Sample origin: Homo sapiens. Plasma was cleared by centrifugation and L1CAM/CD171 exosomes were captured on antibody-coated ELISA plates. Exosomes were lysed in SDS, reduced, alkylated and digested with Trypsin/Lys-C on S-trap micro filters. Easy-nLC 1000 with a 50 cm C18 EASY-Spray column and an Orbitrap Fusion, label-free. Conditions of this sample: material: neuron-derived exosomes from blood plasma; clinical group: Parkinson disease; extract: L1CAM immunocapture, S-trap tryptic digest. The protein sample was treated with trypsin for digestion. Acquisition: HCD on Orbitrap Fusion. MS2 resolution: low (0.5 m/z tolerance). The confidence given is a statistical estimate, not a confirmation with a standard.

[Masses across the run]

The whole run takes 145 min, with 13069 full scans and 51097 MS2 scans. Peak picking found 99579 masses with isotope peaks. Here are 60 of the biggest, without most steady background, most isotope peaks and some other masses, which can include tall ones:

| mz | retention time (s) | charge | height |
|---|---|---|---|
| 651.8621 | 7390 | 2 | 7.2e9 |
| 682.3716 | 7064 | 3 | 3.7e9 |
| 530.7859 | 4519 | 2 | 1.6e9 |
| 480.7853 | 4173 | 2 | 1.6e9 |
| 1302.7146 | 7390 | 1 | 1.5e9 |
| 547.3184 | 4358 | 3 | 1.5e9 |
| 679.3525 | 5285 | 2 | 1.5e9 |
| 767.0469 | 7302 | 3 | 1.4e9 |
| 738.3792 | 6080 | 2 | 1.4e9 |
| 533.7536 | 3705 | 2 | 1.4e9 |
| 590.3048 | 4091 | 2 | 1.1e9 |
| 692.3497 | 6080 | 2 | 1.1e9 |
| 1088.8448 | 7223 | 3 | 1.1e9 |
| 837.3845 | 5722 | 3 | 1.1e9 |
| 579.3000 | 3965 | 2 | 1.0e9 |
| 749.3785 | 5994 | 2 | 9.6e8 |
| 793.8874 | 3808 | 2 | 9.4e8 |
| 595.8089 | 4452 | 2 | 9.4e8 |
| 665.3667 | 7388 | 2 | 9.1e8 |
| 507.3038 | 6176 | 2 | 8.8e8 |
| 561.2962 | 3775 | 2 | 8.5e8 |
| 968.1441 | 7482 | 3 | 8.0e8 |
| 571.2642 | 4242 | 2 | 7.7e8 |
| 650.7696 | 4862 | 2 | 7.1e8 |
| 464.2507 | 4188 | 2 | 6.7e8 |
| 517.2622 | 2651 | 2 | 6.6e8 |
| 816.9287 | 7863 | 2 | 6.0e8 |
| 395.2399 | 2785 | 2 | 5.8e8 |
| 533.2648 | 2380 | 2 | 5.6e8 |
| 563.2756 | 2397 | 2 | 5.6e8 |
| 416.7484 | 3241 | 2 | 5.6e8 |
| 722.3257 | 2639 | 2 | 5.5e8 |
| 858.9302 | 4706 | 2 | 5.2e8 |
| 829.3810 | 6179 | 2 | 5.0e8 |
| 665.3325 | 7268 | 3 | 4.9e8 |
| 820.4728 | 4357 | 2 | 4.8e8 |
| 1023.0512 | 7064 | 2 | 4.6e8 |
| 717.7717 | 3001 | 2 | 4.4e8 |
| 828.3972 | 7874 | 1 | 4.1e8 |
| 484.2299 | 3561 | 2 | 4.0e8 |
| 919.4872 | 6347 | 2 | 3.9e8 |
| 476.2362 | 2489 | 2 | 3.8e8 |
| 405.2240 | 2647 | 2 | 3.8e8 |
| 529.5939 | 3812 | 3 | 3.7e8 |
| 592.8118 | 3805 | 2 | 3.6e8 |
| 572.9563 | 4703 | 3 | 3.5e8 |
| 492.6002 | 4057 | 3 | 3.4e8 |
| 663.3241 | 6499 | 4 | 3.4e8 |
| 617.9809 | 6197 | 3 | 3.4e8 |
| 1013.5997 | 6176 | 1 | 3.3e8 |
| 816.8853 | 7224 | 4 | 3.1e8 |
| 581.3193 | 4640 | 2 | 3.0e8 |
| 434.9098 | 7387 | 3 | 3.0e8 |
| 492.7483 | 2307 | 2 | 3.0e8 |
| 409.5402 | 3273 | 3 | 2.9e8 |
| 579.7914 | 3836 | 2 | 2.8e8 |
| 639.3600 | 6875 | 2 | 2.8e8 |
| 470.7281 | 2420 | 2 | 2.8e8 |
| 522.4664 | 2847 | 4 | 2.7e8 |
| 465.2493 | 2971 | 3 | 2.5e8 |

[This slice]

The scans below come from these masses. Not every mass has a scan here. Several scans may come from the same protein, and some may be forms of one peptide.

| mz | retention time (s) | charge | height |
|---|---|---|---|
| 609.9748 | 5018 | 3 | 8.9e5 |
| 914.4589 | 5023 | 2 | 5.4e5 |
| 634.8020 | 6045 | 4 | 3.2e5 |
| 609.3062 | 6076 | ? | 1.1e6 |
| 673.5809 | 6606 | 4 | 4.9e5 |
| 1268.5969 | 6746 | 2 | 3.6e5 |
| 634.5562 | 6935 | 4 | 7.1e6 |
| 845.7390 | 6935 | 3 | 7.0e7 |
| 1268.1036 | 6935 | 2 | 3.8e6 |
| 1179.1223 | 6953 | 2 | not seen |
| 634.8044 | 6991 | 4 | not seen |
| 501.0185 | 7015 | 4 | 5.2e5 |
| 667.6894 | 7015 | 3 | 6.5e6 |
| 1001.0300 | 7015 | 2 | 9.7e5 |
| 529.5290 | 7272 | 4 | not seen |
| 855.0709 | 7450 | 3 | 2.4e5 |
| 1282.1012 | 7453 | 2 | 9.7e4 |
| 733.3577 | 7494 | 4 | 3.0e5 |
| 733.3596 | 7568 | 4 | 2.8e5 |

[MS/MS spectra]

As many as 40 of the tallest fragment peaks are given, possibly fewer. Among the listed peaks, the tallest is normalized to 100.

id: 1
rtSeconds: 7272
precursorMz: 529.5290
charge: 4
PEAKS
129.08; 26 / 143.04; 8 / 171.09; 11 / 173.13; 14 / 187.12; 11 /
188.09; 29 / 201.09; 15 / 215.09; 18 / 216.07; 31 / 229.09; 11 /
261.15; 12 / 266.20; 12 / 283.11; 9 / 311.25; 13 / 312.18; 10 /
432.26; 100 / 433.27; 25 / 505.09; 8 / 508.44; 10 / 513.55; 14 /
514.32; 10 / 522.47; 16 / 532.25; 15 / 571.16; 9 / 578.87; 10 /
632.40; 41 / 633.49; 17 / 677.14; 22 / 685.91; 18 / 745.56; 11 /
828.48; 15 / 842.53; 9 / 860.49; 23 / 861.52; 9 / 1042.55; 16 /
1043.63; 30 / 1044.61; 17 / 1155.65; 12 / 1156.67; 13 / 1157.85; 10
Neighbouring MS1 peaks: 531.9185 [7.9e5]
Peak assignments: y2 +NK at 261.15 | y4 +GN at 432.26 | y5 2+ +V at 266.20 | y6 +T at 632.40 | y7 +L at 745.56 | y8 +D at 860.49 | b2 +NT at 216.07 | b9 at 1043.63 | b9 2+ at 522.47 | b10 +I at 1156.67 | b10 2+ at 578.87 | b12 2+ +VD at 685.91 | y1-H2O at 129.08 | b3-H2O at 311.25 | a2 or y3 2+ at 188.09 | b15 2+ or y8-H2O at 842.53 | y4 iso1 at 433.27 | y6 iso1 at 633.49 | y8 iso1 at 861.52 | b9 iso1 at 1044.61 | b10 iso1 at 1157.85
Matches:
1. NTIDDLKDQIVDLTVGNNK 99%
From: Keratin, type I cytoskeletal 9 (KRT9, P35527) (or a close relative), a common contaminant

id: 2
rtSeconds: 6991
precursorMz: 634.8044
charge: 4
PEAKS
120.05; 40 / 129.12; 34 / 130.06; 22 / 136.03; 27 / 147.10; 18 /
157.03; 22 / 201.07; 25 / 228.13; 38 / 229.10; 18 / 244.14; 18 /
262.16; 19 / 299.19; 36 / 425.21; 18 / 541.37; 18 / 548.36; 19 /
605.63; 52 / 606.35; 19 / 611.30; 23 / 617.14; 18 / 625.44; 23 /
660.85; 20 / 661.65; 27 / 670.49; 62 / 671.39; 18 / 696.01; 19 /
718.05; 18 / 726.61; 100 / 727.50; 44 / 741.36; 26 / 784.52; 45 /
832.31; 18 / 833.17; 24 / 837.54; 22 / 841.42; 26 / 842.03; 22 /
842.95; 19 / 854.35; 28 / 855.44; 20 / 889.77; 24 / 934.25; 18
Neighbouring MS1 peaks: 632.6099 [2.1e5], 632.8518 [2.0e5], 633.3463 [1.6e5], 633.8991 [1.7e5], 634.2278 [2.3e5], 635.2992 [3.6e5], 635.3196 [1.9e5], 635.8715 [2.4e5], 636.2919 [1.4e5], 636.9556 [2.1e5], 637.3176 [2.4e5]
Peak assignments: y1 +K at 147.10 | y2 +D at 262.16 | y3 +Y at 425.21 | y4 +W at 611.30 | y6 +QD at 854.35 | y8 2+ +KI at 548.36 | y10 2+ +EN[Deamidated] at 670.49 | y11 2+ +L at 726.61 | y12 2+ +D at 784.52 | y13 2+ +N at 841.42 | y15 2+ +AN at 934.25 | b2 +VQ at 228.13 | b3 +A at 299.19 | b5 +LE at 541.37 | b7 +EA at 741.36 | b15 2+ at 842.03 | y1-H2O at 129.12 | y2-H2O at 244.14 | y11-H2O 2+ at 718.05 | immonium Y at 136.03
Matches:
1. VQALEEANNDLEN[Deamidated]KIQDWYDK 65%
2. VQALEEANNDLENKIQ[Deamidated]DWYDK 10%
3. VQALEEANNDLENKIQDWYDK picked at isotope +1 10%
4. VQALEEANN[Deamidated]DLENKIQDWYDK 10%
From: Keratin, type I cytoskeletal 9 (KRT9, P35527) (or a close relative), a common contaminant

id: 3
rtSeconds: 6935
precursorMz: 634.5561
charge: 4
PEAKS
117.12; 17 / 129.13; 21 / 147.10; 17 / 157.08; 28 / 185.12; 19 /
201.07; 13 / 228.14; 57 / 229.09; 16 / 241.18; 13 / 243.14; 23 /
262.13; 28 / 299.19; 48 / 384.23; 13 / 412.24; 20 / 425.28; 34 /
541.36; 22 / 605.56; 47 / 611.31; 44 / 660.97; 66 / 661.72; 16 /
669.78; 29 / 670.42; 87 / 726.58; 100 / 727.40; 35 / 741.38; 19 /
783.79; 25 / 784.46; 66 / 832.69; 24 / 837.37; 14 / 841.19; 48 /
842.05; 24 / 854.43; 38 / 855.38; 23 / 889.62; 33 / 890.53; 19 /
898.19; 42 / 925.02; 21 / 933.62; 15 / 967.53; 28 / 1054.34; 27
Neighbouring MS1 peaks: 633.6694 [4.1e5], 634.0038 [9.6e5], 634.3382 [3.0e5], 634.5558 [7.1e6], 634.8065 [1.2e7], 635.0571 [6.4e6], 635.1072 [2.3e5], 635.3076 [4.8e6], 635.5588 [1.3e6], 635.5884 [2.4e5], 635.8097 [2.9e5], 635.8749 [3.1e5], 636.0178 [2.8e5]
Peak assignments: y1 +K at 147.10 | y2 +D at 262.13 | y3 +Y at 425.28 | y4 +W at 611.31 | y6 +QD at 854.43 | y7 +I at 967.53 | y9 2+ +NK at 605.56 | y10 2+ +E at 669.78 | y11 2+ +L at 726.58 | y12 2+ +D at 783.79 | y13 2+ +N at 841.19 | y14 2+ +N at 898.19 | y15 2+ +A at 933.62 | b2 +VQ at 228.14 | b3 +A at 299.19 | b4 +L at 412.24 | b5 +E at 541.36 | b6 +E at 670.42 | b7 +A at 741.38 | y1-H2O at 129.13 | b15-H2O 2+ or y13-NH3 2+ at 832.69 | y6-NH3 or b8-H2O at 837.37
Matches:
1. VQALEEANNDLENKIQDWYDK 99%
From: Keratin, type I cytoskeletal 9 (KRT9, P35527) (or a close relative), a common contaminant

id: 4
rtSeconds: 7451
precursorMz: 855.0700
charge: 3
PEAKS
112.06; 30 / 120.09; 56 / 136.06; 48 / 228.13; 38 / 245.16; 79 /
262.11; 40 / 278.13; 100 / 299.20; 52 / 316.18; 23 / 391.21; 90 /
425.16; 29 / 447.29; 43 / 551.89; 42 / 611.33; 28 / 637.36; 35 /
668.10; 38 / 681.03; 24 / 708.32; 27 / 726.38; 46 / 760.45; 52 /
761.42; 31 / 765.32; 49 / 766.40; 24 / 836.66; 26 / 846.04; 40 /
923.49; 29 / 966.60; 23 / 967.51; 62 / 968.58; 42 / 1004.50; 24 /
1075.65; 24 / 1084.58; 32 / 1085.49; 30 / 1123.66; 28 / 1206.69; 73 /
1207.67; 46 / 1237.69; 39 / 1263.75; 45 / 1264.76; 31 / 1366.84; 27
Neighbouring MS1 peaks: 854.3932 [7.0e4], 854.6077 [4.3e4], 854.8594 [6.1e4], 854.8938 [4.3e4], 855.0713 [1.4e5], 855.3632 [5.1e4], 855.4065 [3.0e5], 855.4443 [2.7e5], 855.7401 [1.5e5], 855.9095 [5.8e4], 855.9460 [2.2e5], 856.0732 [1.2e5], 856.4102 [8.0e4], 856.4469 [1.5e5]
Against scan 3, this peptide measures about 27.99 Da heavier. Recurring here: that scan's b2, b3, y2, y3, y4 and y7.
Peak assignments: y2 +DK at 262.11 | y3 +Y at 425.16 | y4 +W at 611.33 | y5 +D at 726.38 | y7 +IQ at 967.51 | y8 +K[Formyl] at 1123.66 | y9 +N at 1237.69 | y10 +E at 1366.84 | b2 +VQ at 228.13 | b3 +A at 299.20 | b10 at 1084.58 | y2-NH3 at 245.16 | y5-H2O at 708.32 | immonium Y at 136.06 | y7 iso1 at 968.58
Matches:
1. VQALEEANNDLENK[Formyl]IQDWYDK 90%
From: Keratin, type I cytoskeletal 9 (KRT9, P35527) (or a close relative), a common contaminant

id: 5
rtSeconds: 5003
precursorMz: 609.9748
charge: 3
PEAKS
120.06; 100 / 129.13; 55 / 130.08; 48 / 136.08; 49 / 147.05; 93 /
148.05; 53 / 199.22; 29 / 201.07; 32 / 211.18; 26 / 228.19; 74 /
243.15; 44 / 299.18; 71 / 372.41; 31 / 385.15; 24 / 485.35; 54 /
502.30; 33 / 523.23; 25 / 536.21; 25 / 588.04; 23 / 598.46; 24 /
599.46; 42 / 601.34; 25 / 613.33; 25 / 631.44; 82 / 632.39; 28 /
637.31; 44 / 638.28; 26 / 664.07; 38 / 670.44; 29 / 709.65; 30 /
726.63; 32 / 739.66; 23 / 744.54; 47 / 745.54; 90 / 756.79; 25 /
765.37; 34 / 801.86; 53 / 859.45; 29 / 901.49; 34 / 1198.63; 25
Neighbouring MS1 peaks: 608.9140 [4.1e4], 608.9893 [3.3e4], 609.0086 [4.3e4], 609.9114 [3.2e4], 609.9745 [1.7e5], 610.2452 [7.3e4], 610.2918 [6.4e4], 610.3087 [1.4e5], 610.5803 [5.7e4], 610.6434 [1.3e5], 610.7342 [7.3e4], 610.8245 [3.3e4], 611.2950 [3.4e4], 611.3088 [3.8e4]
Relative to scan 3, the neutral mass is about 707.29 Da lighter. The peaks in common include scan 3's b2, b3 and b6. Moved by the same mass: that scan's y6 to 147.05 (y1 here).
Peak assignments: y1 +Q at 147.05 | y4 +NKI at 502.30 | y5 +E at 631.44 | y6 +L at 744.54 | y7 +D at 859.45 | y13 2+ at 765.37 | b2 +VQ at 228.19 | b3 +A at 299.18 | b6 +LEE at 670.44 | b9 2+ +ANN at 485.35 | b11 2+ +DL at 599.46 | b12 2+ +E at 664.07 | y1-H2O at 129.13 | y5-H2O at 613.33 | b2-NH3 at 211.18 | b5-H2O at 523.23 | y13-H2O 2+ or y13-NH3 2+ at 756.79 | y5 iso1 at 632.39
Matches:
1. VQALEEANNDLENKIQ 99%
From: Keratin, type I cytoskeletal 9 (KRT9, P35527) (or a close relative), a common contaminant

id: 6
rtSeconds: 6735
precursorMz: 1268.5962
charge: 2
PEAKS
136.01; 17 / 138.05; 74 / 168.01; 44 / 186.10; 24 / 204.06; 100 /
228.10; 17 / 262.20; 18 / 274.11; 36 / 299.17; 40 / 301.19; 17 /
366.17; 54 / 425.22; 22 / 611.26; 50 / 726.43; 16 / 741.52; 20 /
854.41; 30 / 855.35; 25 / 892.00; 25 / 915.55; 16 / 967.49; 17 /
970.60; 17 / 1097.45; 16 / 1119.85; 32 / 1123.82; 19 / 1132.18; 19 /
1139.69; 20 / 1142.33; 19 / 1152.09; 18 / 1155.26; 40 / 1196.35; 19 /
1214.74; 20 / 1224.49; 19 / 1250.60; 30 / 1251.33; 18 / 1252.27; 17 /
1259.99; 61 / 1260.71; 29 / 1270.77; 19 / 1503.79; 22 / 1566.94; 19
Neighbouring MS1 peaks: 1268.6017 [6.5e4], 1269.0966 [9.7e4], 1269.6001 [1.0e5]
Relative to scan 3, this peptide measures about 0.98 Da heavier. The peaks in common include that scan's b2, b3, b7, y2, y3, y4, y6 and y7.
Peak assignments: y2 +DK at 262.20 | y3 +Y at 425.22 | y4 +W at 611.26 | y6 +QD at 854.41 | y7 +I at 967.49 | y12 at 1566.94 | y18 2+ at 1119.85 | y19 2+ +A at 1155.26 | b2 +VQ at 228.10 | b3 +A at 299.17 | b7 at 741.52 | b9 +NN[Deamidated] at 970.60 | y5 or y11 2+ at 726.43 | p-H2O 2+ at 1259.99 | immonium Y at 136.01
Matches:
1. VQALEEANN[Deamidated]DLENKIQDWYDK 85%
2. VQALEEANNDLEN[Deamidated]KIQDWYDK 5%
From: Keratin, type I cytoskeletal 9 (KRT9, P35527) (or a close relative), a common contaminant

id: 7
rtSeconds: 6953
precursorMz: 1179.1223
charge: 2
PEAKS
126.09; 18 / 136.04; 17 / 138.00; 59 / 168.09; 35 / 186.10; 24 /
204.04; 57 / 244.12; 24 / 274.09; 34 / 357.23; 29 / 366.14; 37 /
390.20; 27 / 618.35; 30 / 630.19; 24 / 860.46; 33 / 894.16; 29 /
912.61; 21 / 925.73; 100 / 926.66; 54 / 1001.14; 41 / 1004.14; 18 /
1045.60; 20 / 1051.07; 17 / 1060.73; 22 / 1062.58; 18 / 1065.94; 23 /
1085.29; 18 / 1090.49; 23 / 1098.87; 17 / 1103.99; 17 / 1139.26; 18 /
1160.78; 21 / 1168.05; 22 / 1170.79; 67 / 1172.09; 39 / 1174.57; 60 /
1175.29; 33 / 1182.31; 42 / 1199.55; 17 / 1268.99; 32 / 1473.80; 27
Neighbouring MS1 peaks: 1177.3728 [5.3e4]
Peak assignments: y3 +NTR at 390.20 | y5 +ID at 618.35 | y9 at 1060.73 | y13 at 1473.80 | y16 2+ +LTV at 894.16 | y18 2+ +VD at 1001.14 | b2 +DQ at 244.12 | b3 +I at 357.23
Matches:
1. DQIVDLTVGNNKTLLDIDNTR 90%
From: Keratin, type I cytoskeletal 9 (KRT9, P35527) (or a close relative), a common contaminant

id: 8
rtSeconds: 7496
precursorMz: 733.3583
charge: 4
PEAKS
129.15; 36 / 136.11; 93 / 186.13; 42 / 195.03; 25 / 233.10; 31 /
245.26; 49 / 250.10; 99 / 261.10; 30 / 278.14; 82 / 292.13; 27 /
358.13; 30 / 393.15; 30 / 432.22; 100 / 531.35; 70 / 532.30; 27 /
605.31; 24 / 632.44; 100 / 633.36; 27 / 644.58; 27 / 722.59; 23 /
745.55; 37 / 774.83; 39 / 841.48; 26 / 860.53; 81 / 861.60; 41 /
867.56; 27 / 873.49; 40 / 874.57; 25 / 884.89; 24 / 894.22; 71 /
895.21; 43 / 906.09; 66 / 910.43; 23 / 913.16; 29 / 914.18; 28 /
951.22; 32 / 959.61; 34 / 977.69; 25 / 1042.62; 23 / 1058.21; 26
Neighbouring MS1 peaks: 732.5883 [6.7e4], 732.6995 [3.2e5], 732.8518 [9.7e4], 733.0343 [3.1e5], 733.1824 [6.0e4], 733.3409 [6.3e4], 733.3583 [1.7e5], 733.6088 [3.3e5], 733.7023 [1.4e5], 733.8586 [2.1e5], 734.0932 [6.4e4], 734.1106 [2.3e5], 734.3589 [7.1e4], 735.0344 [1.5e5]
Relative to scan 1, the neutral mass is about 815.32 Da heavier. Recurring here: scan 1's y4, y6, y7 and y8.
Peak assignments: y4 at 432.22 | y5 +V at 531.35 | y6 +T at 632.44 | y7 +L at 745.55 | y8 +D at 860.53 | y9 +V at 959.61 | y13 2+ at 722.59 | y16 2+ +DDL at 894.22 | y19 2+ +NTI at 1058.21 | b2 +NY at 278.14 | b3 +S[Formyl] at 393.15 | y1-H2O at 129.15 | b16-H2O 2+ at 977.69 | a2 at 250.10 | b2-NH3 or y2 at 261.10 | immonium Y at 136.11 | y5 iso1 at 532.30 | y6 iso1 at 633.36 | y8 iso1 at 861.60
Matches:
1. NYS[Formyl]PYYNTIDDLKDQIVDLTVGNNK 75%
2. [Formyl]-NYSPYYNTIDDLKDQIVDLTVGNNK 10%
From: Keratin, type I cytoskeletal 9 (KRT9, P35527) (or a close relative), a common contaminant

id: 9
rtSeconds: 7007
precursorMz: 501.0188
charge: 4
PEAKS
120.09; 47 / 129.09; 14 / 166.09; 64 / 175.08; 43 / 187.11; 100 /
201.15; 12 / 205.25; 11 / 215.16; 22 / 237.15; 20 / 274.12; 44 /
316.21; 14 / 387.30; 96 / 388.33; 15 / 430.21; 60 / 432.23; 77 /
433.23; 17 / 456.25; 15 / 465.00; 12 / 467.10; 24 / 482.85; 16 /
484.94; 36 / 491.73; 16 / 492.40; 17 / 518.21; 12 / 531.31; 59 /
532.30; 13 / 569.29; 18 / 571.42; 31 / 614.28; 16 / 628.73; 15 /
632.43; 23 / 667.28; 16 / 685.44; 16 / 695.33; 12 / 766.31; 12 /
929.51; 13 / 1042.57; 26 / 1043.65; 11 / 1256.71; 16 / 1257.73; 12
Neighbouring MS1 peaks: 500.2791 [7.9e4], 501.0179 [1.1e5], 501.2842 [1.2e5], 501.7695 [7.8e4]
Relative to scan 1, the neutral mass is about 114.04 Da lighter. The peaks in common include scan 1's y4 and y6. Shifted by that mass: that scan's b9 to 929.51 (b8 here), b10 to 1042.57 (b9 here).
Peak assignments: y4 at 432.23 | y5 +V at 531.31 | y6 +T at 632.43 | b2 +TI at 215.16 | b8 at 929.51 | b9 +I at 1042.57 | b10 2+ +V at 571.42 | b11 +D at 1256.71 | b12 2+ +L at 685.44 | y1-H2O at 129.09 | y6-H2O at 614.28 | a2 at 187.11 | y4 iso1 at 433.23 | y5 iso1 at 532.30 | b9 iso1 at 1043.65 | b11 iso1 at 1257.73
Matches:
1. TIDDLKDQIVDLTVGNNK 90%
From: Keratin, type I cytoskeletal 9 (KRT9, P35527) (or a close relative), a common contaminant

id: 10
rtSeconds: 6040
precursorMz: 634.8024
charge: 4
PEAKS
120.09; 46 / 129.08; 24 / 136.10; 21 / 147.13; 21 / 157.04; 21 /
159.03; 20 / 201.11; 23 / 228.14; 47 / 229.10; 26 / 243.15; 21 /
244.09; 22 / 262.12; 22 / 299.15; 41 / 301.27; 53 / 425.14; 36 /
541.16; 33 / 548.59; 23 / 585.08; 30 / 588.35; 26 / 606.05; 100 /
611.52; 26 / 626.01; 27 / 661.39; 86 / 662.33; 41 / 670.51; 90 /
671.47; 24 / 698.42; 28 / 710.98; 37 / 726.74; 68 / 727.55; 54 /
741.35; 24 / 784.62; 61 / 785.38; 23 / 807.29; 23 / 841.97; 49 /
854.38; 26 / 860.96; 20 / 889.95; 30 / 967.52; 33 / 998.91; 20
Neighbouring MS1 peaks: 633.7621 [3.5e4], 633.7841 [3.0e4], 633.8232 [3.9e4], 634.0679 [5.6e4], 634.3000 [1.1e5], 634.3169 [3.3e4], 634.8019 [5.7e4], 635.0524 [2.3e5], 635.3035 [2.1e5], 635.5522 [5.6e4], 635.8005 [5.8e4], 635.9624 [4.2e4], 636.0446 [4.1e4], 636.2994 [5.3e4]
The same neutral mass as scan 6, in a different charge state, but 12 min earlier. A modification may sit on another residue here, which would move the fragments between the two sites. Shared peaks include that scan's b2, b3, b7, y2, y3, y4, y6 and y7.
Peak assignments: y1 +K at 147.13 | y2 +D at 262.12 | y3 +Y at 425.14 | y4 +W at 611.52 | y6 +QD at 854.38 | y7 +I at 967.52 | y8 2+ +K at 548.59 | y9 2+ +N[Deamidated] at 606.05 | y10 2+ +E at 670.51 | y11 2+ +L at 726.74 | y12 2+ +D at 784.62 | y16 2+ at 998.91 | b2 +VQ at 228.14 | b3 +A at 299.15 | b5 +LE at 541.16 | b7 +EA at 741.35 | y1-H2O at 129.08 | y2-H2O at 244.09 | immonium Y at 136.10 | immonium W at 159.03
Matches:
1. VQALEEANNDLEN[Deamidated]KIQDWYDK 65%
2. VQALEEANN[Deamidated]DLENKIQDWYDK 5%
3. VQALEEAN[Deamidated]NDLENKIQDWYDK 5%
From: Keratin, type I cytoskeletal 9 (KRT9, P35527) (or a close relative), a common contaminant, if the peptide is right

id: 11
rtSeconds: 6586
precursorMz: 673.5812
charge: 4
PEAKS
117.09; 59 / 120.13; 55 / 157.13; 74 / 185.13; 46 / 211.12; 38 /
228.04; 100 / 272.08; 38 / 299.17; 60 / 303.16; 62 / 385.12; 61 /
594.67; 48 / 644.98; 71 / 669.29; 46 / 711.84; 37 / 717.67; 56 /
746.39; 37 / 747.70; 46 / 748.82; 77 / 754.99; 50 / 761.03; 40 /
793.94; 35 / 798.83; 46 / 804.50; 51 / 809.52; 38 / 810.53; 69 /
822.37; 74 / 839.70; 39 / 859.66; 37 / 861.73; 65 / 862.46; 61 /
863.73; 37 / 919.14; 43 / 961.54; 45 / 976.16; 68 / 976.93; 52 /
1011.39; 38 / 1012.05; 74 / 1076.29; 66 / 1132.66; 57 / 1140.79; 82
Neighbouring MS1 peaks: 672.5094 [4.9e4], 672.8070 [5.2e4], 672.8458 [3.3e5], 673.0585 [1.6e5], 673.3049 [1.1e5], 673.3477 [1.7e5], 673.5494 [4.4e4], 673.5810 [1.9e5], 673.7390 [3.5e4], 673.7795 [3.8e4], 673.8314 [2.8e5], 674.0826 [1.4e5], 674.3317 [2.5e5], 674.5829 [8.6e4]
Peak assignments: y2 +K[Formyl]K at 303.16 | y11 2+ at 747.70 | y12 2+ +L at 804.50 | y13 2+ +D at 861.73 | y14 2+ +N at 919.14 | y15 2+ +N at 976.16 | y16 2+ +A at 1011.39 | y17 2+ +E at 1076.29 | y18 2+ +E at 1140.79 | y18 3+ at 761.03 | y20 3+ +AL at 822.37 | b2 +VQ at 228.04 | b3 +A at 299.17 | p-H2O 4+ at 669.29
Matches:
1. VQALEEANNDLENKIQDWYDK[Formyl]K 40%
2. VQALEEANNDLENKIQDWYDKK[Formyl] 40%
3. VQALEEANNDLENK[Formyl]IQDWYDKK 5%
From: Keratin, type I cytoskeletal 9 (KRT9, P35527) (or a close relative), a common contaminant

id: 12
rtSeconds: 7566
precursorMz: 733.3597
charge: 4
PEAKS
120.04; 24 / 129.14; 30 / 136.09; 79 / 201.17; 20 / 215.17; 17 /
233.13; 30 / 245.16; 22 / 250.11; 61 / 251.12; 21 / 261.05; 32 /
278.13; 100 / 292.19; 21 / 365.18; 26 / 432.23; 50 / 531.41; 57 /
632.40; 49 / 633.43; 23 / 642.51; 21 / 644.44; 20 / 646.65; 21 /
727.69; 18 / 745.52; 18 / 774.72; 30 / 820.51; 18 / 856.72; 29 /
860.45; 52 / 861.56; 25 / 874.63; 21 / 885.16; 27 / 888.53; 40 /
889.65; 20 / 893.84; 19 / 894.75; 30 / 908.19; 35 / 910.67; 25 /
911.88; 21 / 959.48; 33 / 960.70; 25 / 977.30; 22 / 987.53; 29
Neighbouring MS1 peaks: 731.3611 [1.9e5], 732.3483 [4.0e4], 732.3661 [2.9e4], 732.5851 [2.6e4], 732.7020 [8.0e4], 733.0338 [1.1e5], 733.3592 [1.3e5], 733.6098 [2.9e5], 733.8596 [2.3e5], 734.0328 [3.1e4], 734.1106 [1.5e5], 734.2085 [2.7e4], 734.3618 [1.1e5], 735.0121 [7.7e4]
Peak assignments: y4 at 432.23 | y5 +V at 531.41 | y6 +T at 632.40 | y7 +L at 745.52 | y8 +D at 860.45 | y9 +V at 959.48 | y16 2+ at 893.84 | b2 +NY at 278.13 | b3 +S at 365.18 | y1-H2O at 129.14 | a2 at 250.11 | y2 or b2-NH3 at 261.05 | y16-H2O 2+ or y23 3+ at 885.16 | immonium Y at 136.09 | y6 iso1 at 633.43 | y8 iso1 at 861.56
Matches:
1. NYSPYYNT[Formyl]IDDLKDQIVDLTVGNNK 15%
2. NYSPYYNTIDDLK[Formyl]DQIVDLTVGNNK 15%
From: Keratin, type I cytoskeletal 9 (KRT9, P35527) (or a close relative), a common contaminant, if the peptide is right

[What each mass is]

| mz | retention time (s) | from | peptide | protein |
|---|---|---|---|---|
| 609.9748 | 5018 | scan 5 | VQALEEANNDLENKIQ | KRT9 (or a close relative), a contaminant |
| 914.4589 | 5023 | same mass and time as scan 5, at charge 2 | VQALEEANNDLENKIQ | KRT9 (or a close relative), a contaminant |
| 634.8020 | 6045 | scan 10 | VQALEEANNDLEN[Deamidated]KIQDWYDK (uncertain) | KRT9 (or a close relative), a contaminant, if the peptide is right |
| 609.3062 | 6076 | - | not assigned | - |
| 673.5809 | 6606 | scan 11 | VQALEEANNDLENKIQDWYDK[Formyl]K (site uncertain) | KRT9 (or a close relative), a contaminant |
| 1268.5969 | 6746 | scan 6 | VQALEEANN[Deamidated]DLENKIQDWYDK (site uncertain) | KRT9 (or a close relative), a contaminant |
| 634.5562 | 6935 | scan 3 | VQALEEANNDLENKIQDWYDK | KRT9 (or a close relative), a contaminant |
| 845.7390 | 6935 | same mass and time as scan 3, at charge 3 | VQALEEANNDLENKIQDWYDK | KRT9 (or a close relative), a contaminant |
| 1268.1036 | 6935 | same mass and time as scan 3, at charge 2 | VQALEEANNDLENKIQDWYDK | KRT9 (or a close relative), a contaminant |
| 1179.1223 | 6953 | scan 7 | DQIVDLTVGNNKTLLDIDNTR | KRT9 (or a close relative), a contaminant |
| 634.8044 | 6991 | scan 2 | VQALEEANNDLEN[Deamidated]KIQDWYDK (modification uncertain) | KRT9 (or a close relative), a contaminant |
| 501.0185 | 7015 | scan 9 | TIDDLKDQIVDLTVGNNK | KRT9 (or a close relative), a contaminant |
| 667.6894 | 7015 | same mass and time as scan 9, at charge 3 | TIDDLKDQIVDLTVGNNK | KRT9 (or a close relative), a contaminant |
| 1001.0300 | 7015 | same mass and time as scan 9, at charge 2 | TIDDLKDQIVDLTVGNNK | KRT9 (or a close relative), a contaminant |
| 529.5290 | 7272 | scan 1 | NTIDDLKDQIVDLTVGNNK | KRT9 (or a close relative), a contaminant |
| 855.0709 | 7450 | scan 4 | VQALEEANNDLENK[Formyl]IQDWYDK | KRT9 (or a close relative), a contaminant |
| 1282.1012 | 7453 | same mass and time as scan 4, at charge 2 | VQALEEANNDLENK[Formyl]IQDWYDK | KRT9 (or a close relative), a contaminant |
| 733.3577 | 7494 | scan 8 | NYS[Formyl]PYYNTIDDLKDQIVDLTVGNNK (site uncertain) | KRT9 (or a close relative), a contaminant |
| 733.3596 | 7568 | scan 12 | NYSPYYNT[Formyl]IDDLKDQIVDLTVGNNK (only a guess) | KRT9 (or a close relative), a contaminant, if the peptide is right |

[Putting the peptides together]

- Scans 1, 2, 3, 4, 5, 6, 7, 8, 9 and 11: 7 peptides of Keratin, type I cytoskeletal 9 (KRT9, P35527), a common contaminant. These scans cover residues 171-192 and 200-233 of its 623 residues. Scans 10 and 12 may belong here too.